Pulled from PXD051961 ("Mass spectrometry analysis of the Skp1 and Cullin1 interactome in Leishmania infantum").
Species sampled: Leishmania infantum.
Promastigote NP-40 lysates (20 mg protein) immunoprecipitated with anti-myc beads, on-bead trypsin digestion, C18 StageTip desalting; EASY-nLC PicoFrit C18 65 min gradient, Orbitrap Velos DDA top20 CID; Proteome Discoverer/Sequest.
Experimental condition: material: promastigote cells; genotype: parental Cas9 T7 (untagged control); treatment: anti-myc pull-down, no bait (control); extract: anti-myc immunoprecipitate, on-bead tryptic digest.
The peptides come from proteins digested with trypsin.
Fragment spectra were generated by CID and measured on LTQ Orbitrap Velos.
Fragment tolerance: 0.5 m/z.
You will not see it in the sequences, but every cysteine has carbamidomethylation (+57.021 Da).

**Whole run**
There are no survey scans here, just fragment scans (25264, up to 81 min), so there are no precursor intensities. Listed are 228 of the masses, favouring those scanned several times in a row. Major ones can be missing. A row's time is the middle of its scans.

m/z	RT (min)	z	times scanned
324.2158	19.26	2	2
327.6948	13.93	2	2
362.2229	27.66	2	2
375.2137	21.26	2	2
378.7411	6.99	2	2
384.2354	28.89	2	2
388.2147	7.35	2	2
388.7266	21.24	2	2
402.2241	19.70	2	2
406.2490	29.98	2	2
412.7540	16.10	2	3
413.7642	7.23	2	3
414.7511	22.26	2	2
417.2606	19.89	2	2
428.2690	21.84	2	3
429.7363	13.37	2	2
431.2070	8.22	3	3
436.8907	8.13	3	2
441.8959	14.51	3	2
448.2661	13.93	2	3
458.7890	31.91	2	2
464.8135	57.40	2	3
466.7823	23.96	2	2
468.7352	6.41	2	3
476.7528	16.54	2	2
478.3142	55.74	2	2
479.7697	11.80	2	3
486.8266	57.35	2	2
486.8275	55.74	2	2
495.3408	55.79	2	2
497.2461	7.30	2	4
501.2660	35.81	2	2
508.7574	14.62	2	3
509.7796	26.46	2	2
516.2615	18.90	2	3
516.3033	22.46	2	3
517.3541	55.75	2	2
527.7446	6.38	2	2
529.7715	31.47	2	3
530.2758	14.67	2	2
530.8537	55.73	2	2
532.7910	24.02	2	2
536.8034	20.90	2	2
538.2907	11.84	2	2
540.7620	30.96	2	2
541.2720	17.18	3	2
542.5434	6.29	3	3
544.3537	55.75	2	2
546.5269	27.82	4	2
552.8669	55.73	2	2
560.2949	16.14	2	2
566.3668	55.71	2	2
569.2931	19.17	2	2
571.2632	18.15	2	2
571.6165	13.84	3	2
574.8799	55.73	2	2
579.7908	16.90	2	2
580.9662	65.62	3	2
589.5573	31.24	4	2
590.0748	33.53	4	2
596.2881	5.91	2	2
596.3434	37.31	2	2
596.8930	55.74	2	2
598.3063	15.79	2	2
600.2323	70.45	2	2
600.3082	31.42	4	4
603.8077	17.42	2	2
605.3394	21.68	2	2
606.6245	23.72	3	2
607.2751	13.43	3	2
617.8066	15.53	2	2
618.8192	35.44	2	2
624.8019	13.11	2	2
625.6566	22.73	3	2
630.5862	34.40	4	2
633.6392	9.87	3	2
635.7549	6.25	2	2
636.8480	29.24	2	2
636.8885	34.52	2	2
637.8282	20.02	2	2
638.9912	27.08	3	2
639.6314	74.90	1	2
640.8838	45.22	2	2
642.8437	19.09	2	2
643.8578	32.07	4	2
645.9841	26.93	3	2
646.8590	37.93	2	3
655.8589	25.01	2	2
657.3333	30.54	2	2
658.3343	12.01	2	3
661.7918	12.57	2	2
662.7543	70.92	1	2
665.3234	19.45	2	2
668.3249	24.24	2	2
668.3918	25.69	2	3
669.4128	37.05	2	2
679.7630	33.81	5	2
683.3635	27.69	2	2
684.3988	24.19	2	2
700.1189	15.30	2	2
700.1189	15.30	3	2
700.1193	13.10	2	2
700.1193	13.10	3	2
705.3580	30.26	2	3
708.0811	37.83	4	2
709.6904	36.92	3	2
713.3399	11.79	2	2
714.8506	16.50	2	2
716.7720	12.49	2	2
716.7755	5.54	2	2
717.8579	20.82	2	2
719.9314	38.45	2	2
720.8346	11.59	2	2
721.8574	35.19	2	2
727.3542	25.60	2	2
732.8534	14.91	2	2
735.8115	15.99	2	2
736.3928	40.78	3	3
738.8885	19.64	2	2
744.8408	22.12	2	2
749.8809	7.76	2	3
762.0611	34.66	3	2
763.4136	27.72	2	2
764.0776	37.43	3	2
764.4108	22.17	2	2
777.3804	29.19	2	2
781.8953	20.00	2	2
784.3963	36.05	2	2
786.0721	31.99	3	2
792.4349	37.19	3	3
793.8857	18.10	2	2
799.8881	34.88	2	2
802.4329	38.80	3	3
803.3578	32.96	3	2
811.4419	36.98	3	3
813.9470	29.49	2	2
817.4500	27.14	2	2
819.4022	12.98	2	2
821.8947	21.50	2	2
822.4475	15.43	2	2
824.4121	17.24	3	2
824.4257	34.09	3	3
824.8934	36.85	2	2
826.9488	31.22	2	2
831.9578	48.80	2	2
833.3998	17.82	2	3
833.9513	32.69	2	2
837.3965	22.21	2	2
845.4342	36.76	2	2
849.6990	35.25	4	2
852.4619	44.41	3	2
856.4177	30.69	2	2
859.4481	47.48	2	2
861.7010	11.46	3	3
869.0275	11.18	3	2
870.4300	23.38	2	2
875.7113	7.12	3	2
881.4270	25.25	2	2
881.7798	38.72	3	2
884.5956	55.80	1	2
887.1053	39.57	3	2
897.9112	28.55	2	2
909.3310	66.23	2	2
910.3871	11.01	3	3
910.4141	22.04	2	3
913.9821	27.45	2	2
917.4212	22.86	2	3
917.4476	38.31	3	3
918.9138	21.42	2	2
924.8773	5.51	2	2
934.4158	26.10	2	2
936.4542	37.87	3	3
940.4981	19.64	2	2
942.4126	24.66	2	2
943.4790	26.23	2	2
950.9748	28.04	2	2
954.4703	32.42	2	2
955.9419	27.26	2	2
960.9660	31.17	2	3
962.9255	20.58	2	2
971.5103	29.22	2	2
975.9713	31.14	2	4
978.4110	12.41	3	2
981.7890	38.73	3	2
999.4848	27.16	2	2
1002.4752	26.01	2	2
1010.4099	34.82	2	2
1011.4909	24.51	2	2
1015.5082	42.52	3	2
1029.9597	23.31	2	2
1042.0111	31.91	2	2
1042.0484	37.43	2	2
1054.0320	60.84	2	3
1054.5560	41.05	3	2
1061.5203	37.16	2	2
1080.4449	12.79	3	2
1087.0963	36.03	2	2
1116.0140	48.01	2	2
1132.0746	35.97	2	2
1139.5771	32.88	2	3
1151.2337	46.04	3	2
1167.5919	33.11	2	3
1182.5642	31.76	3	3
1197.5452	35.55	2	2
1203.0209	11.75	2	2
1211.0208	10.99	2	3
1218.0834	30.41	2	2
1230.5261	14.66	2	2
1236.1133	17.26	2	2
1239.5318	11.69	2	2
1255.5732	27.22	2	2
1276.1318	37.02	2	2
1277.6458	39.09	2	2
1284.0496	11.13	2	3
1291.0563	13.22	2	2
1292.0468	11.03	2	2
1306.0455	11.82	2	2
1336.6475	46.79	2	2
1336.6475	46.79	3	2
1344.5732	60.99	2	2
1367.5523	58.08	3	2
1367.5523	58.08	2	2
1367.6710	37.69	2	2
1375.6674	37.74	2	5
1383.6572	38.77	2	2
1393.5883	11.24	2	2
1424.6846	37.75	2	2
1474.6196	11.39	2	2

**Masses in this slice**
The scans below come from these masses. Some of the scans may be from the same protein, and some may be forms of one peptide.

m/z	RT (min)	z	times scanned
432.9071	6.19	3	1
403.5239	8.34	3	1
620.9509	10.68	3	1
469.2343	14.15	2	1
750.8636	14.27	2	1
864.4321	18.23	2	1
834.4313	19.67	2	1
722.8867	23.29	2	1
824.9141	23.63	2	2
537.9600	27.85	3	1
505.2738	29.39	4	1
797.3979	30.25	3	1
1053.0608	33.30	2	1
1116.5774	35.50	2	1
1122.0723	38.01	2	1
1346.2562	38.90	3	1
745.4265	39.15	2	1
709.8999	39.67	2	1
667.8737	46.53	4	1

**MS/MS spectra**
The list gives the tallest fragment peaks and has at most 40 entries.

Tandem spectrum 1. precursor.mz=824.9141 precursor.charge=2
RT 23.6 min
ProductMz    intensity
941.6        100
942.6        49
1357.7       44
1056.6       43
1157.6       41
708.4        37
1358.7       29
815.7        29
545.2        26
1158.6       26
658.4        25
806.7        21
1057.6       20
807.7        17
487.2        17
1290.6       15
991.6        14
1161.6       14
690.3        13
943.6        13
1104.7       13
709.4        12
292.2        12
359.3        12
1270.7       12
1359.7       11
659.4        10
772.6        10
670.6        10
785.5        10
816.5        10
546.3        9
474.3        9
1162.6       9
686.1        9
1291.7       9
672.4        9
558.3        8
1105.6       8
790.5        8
Fragment assignments:
292.2 b2
359.3 y3
474.3 b4-H2O
545.2 y5
546.3 y5 isotope
658.4 y6
659.4 y6 isotope
670.6 y13-H2O^2
690.3 b6-H2O
708.4 b6
709.4 b6 isotope
941.6 y9
942.6 y9 isotope
991.6 b9
1056.6 y10
1057.6 y10 isotope
1104.7 b10
1105.6 b10 isotope
1157.6 y11
1158.6 y11 isotope
1161.6 b11
1162.6 b11 isotope
1270.7 y12
1290.6 b12
1291.7 b12 isotope
1357.7 y13
1358.7 y13 isotope
Best match: YQSLTDPSVLGESPR [confident]

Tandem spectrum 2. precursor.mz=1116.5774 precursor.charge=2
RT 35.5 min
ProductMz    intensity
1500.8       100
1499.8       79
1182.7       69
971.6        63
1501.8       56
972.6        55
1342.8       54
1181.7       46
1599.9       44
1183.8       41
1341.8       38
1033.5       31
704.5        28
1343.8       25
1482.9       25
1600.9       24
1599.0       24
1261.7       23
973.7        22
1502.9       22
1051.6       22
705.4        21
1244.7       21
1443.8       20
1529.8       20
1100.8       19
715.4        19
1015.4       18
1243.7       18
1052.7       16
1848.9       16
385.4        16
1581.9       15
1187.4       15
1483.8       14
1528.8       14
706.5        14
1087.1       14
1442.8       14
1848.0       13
Fragment assignments:
385.4 y3
704.5 y6
715.4 b8-H2O
971.6 y9
1033.5 b11-H2O
1051.6 b11
1052.7 b11 isotope
1181.7 y11
1243.7 b13-H2O
1244.7 b13-NH3
1261.7 b13
1341.8 y12
1442.8 y13
1482.9 y14-NH3
1483.8 y14-NH3 isotope
1499.8 y14
1500.8 a16
1528.8 b16
1581.9 y15-NH3
1599.0 y15
1848.0 b19
1848.9 b19 isotope
Best match: SASSDSVVGTCPLPAVFTAPIR [probable]

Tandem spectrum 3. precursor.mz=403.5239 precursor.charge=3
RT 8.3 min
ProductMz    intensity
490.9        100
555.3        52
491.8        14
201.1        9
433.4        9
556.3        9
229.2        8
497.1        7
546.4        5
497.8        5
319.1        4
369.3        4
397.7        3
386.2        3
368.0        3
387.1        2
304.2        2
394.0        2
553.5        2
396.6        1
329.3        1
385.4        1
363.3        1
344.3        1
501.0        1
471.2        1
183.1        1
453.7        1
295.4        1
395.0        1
Fragment assignments:
201.1 a2
229.2 b2
397.7 prec-H2O^3
433.4 y3 or y6^2
490.9 y7^2
546.4 y8-H2O^2
555.3 y8^2
Best match: VEDFEREER [confident]

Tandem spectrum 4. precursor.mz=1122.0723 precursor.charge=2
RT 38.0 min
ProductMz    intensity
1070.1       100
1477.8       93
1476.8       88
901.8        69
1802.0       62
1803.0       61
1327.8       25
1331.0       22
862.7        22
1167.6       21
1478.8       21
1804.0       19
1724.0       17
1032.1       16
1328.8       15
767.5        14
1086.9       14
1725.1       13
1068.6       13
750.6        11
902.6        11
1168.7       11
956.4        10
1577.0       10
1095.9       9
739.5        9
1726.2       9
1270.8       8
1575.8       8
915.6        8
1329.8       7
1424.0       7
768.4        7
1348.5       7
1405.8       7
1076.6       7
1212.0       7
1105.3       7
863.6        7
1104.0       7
Fragment assignments:
739.5 a7
750.6 b7-NH3
767.5 b7
768.4 b7 isotope
901.8 y16^2
1068.6 y9
1076.6 b10
1167.6 y10
1168.7 y10 isotope
1476.8 y13
1477.8 y13 isotope
1575.8 y14
1802.0 y16
1803.0 y16 isotope
Best match: IDNVPEVPLVVEDSIQGYEK [probable]

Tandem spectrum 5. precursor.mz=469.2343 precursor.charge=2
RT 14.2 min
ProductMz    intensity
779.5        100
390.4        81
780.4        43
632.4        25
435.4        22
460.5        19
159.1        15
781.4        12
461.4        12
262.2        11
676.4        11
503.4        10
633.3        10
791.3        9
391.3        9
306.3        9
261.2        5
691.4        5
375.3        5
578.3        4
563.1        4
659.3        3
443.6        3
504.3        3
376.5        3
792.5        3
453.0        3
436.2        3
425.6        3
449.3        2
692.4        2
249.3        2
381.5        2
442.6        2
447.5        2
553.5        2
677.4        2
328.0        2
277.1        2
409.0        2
Fragment assignments:
159.1 b2
262.2 y2
306.3 b3
375.3 y3
390.4 y6^2
435.4 b4
436.2 b4 isotope
460.5 prec-H2O^2
503.4 y4
504.3 y4 isotope
563.1 b5
632.4 y5
633.3 y5 isotope
659.3 b6-NH3
676.4 b6
677.4 b6 isotope
779.5 y6
780.4 y6 isotope
791.3 b7
792.5 b7 isotope
Best match: SAFEQLDK [confident]

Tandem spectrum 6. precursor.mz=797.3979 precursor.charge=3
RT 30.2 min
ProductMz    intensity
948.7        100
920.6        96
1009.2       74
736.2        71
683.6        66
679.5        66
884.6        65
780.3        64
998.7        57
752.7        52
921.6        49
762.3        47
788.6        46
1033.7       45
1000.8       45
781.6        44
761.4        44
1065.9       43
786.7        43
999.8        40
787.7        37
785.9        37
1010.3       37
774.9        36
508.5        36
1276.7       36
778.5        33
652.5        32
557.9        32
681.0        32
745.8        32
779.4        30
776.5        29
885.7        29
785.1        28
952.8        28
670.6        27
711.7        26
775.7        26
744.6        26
Fragment assignments:
508.5 b10^2
557.9 b11^2
679.5 b13^2
736.2 b14^2
920.6 y8
921.6 y8 isotope
952.8 b18^2
1009.2 b19^2
1033.7 y9
1065.9 b20^2
1276.7 y11
Best match: YHSAASAQQAVNELN[Deamidated]GFNILNK [likely] or YHSAASAQQAVNELNGFN[Deamidated]ILNK [unlikely]
The peaks do not settle the modification site.

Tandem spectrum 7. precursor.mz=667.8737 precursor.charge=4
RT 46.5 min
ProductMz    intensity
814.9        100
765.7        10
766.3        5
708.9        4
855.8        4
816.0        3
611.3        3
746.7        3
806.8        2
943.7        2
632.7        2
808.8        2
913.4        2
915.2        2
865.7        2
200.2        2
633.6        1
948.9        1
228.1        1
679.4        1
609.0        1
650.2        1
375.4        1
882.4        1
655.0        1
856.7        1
Fragment assignments:
708.9 y21^3
746.7 y22^3
765.7 y23^3
806.8 y16^2
814.9 y24^3
855.8 y17^2
Best match: NIFGLDLANVSALNLLHLAPGGHVGR [probable]

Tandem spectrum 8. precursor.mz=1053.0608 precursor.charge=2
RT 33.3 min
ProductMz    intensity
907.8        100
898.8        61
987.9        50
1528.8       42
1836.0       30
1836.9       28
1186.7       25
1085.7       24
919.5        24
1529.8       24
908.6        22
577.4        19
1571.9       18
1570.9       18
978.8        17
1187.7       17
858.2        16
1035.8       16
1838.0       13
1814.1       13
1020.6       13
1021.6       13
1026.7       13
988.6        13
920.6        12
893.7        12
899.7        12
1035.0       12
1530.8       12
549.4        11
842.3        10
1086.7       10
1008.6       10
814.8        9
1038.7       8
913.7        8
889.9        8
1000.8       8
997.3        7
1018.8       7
Fragment assignments:
549.4 a5
577.4 b5
858.2 b18^2
907.8 b19^2
913.7 b9
919.5 y9
920.6 y9 isotope
987.9 b20^2 or y20-H2O^2
1020.6 y10
1085.7 b11
1086.7 b11 isotope
1186.7 b12
1187.7 b12 isotope
1528.8 y16
1529.8 y16 isotope
1570.9 b16
1571.9 b16 isotope
1814.1 b19
1836.0 y19
1836.9 y19 isotope
Best match: LRPPLPPAAGDTPSSLGSVCL [confident]

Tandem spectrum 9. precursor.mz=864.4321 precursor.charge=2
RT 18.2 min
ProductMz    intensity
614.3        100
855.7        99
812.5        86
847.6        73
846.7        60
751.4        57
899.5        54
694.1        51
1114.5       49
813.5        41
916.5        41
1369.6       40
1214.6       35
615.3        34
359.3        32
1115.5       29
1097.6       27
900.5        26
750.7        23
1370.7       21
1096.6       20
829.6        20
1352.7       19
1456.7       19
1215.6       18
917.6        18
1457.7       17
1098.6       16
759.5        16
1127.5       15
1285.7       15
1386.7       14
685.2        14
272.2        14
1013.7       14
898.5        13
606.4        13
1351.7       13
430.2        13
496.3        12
Fragment assignments:
272.2 y2
359.3 y3
430.2 y4
496.3 b5-H2O
614.3 y6
615.3 y6 isotope
694.1 y14^2
750.7 y15^2
812.5 y8
813.5 y8 isotope
829.6 b8
855.7 prec-H2O^2
898.5 b9-H2O
899.5 y9
900.5 y9 isotope
916.5 b9
917.6 b9 isotope
1013.7 y10 or b10
1096.6 b11-H2O
1097.6 b11-NH3
1098.6 b11-NH3 isotope
1114.5 b11
1115.5 b11 isotope
1127.5 y11
1214.6 y12
1215.6 y12 isotope
1285.7 y13
1351.7 b14-H2O
1352.7 b14-NH3
1369.6 b14
1370.7 b14 isotope
1386.7 y14
1456.7 b15
1457.7 b15 isotope
Best match: DLLTASNNSPTPSASPR [confident]

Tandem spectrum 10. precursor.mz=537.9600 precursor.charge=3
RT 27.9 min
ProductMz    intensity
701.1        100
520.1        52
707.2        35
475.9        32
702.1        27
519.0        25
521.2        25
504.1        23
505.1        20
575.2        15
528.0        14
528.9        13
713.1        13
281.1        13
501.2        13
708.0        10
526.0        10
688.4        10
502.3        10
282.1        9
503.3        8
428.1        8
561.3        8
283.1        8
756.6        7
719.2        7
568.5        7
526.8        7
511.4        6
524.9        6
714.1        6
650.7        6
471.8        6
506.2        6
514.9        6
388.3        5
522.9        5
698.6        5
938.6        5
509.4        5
Fragment assignments:
281.1 y4^2
561.3 y4
650.7 y11^2
707.2 y12^2
938.6 b9
Best match: VVLPVTAEEIEEQR [probable]

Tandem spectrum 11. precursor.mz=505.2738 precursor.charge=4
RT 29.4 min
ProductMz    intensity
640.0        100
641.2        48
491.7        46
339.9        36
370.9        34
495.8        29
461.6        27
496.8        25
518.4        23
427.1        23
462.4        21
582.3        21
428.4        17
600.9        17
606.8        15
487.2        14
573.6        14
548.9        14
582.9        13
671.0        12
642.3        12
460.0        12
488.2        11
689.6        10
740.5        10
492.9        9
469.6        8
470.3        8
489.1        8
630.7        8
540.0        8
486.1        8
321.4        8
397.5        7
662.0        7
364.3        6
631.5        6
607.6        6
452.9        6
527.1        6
Fragment assignments:
321.4 b5^2
339.9 y6^2
364.3 b3
370.9 b6^2
397.5 y7^2
452.9 y8-H2O^2
461.6 y8^2
518.4 y9^2
527.1 b4
540.0 b9-H2O^2
548.9 b9^2
582.3 y10^2
640.0 y11^2
662.0 b11-H2O^2
671.0 b11^2
689.6 y12^2
740.5 b6
Best match: HLIYNVDQLEDPHLALK [confident]

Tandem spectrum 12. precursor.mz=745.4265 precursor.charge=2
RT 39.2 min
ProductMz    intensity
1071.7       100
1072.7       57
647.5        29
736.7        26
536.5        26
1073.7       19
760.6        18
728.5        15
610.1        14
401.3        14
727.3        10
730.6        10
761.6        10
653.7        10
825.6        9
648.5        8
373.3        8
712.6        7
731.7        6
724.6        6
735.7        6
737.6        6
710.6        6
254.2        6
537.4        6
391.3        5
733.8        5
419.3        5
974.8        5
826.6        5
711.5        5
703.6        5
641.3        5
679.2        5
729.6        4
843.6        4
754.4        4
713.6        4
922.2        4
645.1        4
Fragment assignments:
254.2 b3-H2O
391.3 a4
401.3 b4-H2O
419.3 b4
536.5 y9^2
610.1 y10^2
647.5 y5
648.5 y5 isotope
653.7 y11^2
712.6 b7-H2O
713.6 b7-H2O isotope
730.6 b7
736.7 prec-H2O^2
760.6 y6
761.6 y6 isotope
825.6 b8-H2O
826.6 b8-H2O isotope
843.6 b8
974.8 y8
1071.7 y9
1072.7 y9 isotope
Best match: LASFPDVLPVYIR [confident]

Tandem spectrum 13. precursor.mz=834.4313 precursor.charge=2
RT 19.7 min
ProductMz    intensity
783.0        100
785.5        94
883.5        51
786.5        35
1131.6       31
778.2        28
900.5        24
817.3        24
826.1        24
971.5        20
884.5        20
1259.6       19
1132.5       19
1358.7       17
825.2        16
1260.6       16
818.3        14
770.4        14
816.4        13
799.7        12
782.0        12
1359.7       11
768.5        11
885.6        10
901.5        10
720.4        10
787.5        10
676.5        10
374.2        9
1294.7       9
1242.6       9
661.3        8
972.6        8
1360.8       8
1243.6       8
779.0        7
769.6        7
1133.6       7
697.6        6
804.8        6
Fragment assignments:
374.2 y3
697.6 b6
720.4 y13-H2O^2
768.5 b7
769.6 b7 isotope
778.2 y14^2
785.5 y7
786.5 y7 isotope
883.5 b8
884.5 b8 isotope
900.5 y8
901.5 y8 isotope
971.5 y9
972.6 y9 isotope
1131.6 y10
1132.5 y10 isotope
1242.6 y11-NH3
1243.6 y11-NH3 isotope
1259.6 y11
1260.6 y11 isotope
1294.7 b12
1358.7 y12
1359.7 y12 isotope
Best match: IPVVQCADPTNVAQR [confident]

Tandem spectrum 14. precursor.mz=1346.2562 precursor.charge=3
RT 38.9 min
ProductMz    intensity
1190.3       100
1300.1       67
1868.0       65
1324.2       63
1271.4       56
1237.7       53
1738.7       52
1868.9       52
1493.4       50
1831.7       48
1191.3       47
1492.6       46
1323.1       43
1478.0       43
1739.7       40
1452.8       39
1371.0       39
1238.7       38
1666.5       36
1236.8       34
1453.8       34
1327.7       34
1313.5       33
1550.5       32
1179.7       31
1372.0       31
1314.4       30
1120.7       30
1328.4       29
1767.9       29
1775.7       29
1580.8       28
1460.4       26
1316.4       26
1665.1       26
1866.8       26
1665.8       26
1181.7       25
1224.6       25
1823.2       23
Fragment assignments:
1224.6 b12
1300.1 y24^2
1371.0 y26^2
1492.6 y29^2
1550.5 y30^2
1665.1 y32^2
1738.7 y33^2
1775.7 b35^2
1831.7 y35^2
Best match: GTNTDAFDDDGDAAAGGEDGEADELDHFTVEQ[Deamidated]LGLIPEK via the M+1 peak [possible]

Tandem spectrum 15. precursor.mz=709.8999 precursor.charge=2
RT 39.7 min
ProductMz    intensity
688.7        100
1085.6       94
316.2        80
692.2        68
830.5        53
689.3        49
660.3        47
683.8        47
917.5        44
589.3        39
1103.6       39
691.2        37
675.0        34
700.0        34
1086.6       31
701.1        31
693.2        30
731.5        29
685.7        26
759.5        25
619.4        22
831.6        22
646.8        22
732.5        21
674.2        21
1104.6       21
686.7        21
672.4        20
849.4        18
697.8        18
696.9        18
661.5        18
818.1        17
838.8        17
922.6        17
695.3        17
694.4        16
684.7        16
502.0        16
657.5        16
Fragment assignments:
316.2 y3
589.3 y6
660.3 y7
661.5 y7 isotope
731.5 y8
759.5 b8
830.5 b9
831.6 b9 isotope
917.5 b10
1085.6 b12-H2O
1086.6 b12-H2O isotope
1103.6 b12
1104.6 b12 isotope
Best match: FAVVSALAASSVPSL [probable]

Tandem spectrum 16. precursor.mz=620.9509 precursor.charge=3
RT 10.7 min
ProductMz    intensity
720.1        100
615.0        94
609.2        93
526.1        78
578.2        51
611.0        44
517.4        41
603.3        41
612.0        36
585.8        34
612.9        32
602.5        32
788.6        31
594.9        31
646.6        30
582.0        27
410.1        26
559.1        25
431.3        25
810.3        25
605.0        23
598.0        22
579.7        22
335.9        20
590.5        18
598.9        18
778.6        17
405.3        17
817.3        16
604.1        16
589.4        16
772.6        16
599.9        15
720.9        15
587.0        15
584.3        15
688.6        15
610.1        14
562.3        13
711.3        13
Fragment assignments:
431.3 y3 or y10^3
517.4 y8^2
526.1 y12^3
559.1 y4 or y13^3
578.2 y14^3 or b10-H2O^2
582.0 y9^2
615.0 prec-H2O^3
646.6 y10^2
688.6 y5
720.1 y11^2
788.6 y12^2
817.3 y6
Best match: EGVHFEESEEEKQQR [confident]

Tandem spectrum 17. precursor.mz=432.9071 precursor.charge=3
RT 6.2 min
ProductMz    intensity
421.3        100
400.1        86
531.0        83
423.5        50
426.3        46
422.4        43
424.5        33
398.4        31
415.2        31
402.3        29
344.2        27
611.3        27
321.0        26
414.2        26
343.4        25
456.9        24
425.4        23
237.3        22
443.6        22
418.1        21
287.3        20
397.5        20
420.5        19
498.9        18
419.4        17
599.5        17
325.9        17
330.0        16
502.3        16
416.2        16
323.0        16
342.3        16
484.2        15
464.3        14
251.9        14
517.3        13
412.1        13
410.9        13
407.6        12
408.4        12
Fragment assignments:
237.3 b2
251.9 b5^2
287.3 b6^2
398.4 y7^2
400.1 y11^3
502.3 b5 or y9^2
531.0 y10^2
599.5 y11^2
611.3 y5
Best match: VHGAHAIYTTVK [possible]

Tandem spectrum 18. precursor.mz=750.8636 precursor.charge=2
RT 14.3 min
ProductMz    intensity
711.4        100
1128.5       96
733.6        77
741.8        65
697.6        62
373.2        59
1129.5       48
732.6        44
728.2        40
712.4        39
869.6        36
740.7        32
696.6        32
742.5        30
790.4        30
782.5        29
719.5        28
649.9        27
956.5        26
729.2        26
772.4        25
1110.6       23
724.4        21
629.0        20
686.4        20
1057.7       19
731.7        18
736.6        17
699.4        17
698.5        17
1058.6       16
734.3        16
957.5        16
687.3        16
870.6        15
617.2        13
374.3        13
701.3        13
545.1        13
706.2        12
Fragment assignments:
373.2 y3 or b3
629.0 y12^2
701.3 b7-H2O
711.4 y6
712.4 y6 isotope
741.8 prec-H2O^2
772.4 b8-H2O
782.5 y7
790.4 b8
869.6 y8
870.6 y8 isotope
956.5 y9
957.5 y9 isotope
1057.7 y10
1110.6 b11-H2O
1128.5 b11 or y11
Best match: DEQATSSAPQLPEK [confident]

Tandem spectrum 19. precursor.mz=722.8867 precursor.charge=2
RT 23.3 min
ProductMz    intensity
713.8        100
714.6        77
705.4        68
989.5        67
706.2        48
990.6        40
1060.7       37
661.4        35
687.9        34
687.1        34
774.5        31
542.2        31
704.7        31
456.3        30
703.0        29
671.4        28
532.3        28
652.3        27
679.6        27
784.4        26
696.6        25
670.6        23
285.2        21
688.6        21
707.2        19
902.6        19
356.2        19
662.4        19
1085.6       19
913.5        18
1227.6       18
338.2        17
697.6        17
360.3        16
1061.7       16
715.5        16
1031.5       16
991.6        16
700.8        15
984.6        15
Fragment assignments:
360.3 y4
456.3 b5
532.3 y6
652.3 y13^2
661.4 y7
662.4 y7 isotope
671.4 b7
713.8 prec-H2O^2
774.5 y8
784.4 b8
902.6 y9
913.5 b9
984.6 b10
989.5 y10
990.6 y10 isotope
1060.7 y11
1061.7 y11 isotope
1085.6 b11
1227.6 b13
Best match: AAELASQLEATAAAK [confident]

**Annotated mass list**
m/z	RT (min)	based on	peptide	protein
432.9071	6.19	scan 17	VHGAHAIYTTVK (only a guess)	Ubiquitin carboxyl-terminal hydrolase (A4I4U4), if the peptide is right
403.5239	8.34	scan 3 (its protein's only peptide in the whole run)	VEDFEREER	Hypothetical_protein_-_conserved (A0A6L0XJ62) (rests on one peptide)
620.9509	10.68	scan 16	EGVHFEESEEEKQQR	Heat_shock_protein_83-17 (A0A6L0XP88)
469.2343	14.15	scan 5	SAFEQLDK	Putative ribosomal protein L1a (E9AHI5)
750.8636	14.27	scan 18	DEQATSSAPQLPEK	Serine/threonine-protein phosphatase (A0A6L0WS74)
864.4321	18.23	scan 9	DLLTASNNSPTPSASPR	Hypothetical_protein_-_conserved (A0A6L0XLL0)
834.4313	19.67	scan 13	IPVVQCADPTNVAQR	Serine/threonine-protein phosphatase (A0A6L0WS74)
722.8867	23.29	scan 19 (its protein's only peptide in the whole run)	AAELASQLEATAAAK	Kinesin_K39_-_putative (A0A6L0WXE3) (rests on one peptide)
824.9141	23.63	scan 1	YQSLTDPSVLGESPR	Heat_shock_protein_83-17 (A0A6L0XP88)
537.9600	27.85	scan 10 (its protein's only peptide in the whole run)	VVLPVTAEEIEEQR	Putative rRNA methyltransferase (A0A6L0XH03) (rests on one peptide)
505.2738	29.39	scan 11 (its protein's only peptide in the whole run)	HLIYNVDQLEDPHLALK	Mitochondrial_RNA_binding_protein_-_putative (A0A6L0XE46) (rests on one peptide)
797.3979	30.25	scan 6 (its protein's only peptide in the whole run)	YHSAASAQQAVNELN[Deamidated]GFNILNK (site uncertain)	RNA-binding protein, putative, UPB1 (E9AH94) (rests on one peptide)
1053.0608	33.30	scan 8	LRPPLPPAAGDTPSSLGSVCL	Hypothetical_protein_-_conserved (A0A6L0XLL0)
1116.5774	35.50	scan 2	SASSDSVVGTCPLPAVFTAPIR	Putative ribosomal protein L1a (E9AHI5)
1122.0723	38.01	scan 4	IDNVPEVPLVVEDSIQGYEK	Putative ribosomal protein L1a (E9AHI5)
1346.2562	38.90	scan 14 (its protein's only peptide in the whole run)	GTNTDAFDDDGDAAAGGEDGEADELDHFTVEQ[Deamidated]LGLIPEK via the M+1 peak (only a guess)	Putative rRNA methyltransferase (A0A6L0XH03), if the peptide is right (rests on one peptide)
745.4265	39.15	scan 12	LASFPDVLPVYIR	Ubiquitin carboxyl-terminal hydrolase (A4I4U4)
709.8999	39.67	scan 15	FAVVSALAASSVPSL	Putative ribosomal protein L1a (E9AHI5)
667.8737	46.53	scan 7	NIFGLDLANVSALNLLHLAPGGHVGR	Putative ribosomal protein L1a (E9AHI5)

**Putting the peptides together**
- Scans 1 and 16: 2 peptides of Heat_shock_protein_83-17 (LINF_330009000, A0A6L0XP88). These scans cover residues 46-60 and 519-533 of its 700 residues.
- Scans 2, 4, 5, 7 and 15: 5 peptides of Putative ribosomal protein L1a (LINJ_29_1180, E9AHI5). These scans cover residues 11-32, 121-135, 143-162, 221-246 and 253-260 of its 373 residues.
- Scans 8 and 9: 2 peptides of Hypothetical_protein_-_conserved (LINF_300034000, A0A6L0XLL0). These scans cover residues 89-109 and 116-132 of its 355 residues.
- Scans 13 and 18: 2 peptides of Serine/threonine-protein phosphatase (LINF_050005900, A0A6L0WS74). These scans cover residues 178-191 and 486-500 of its 637 residues.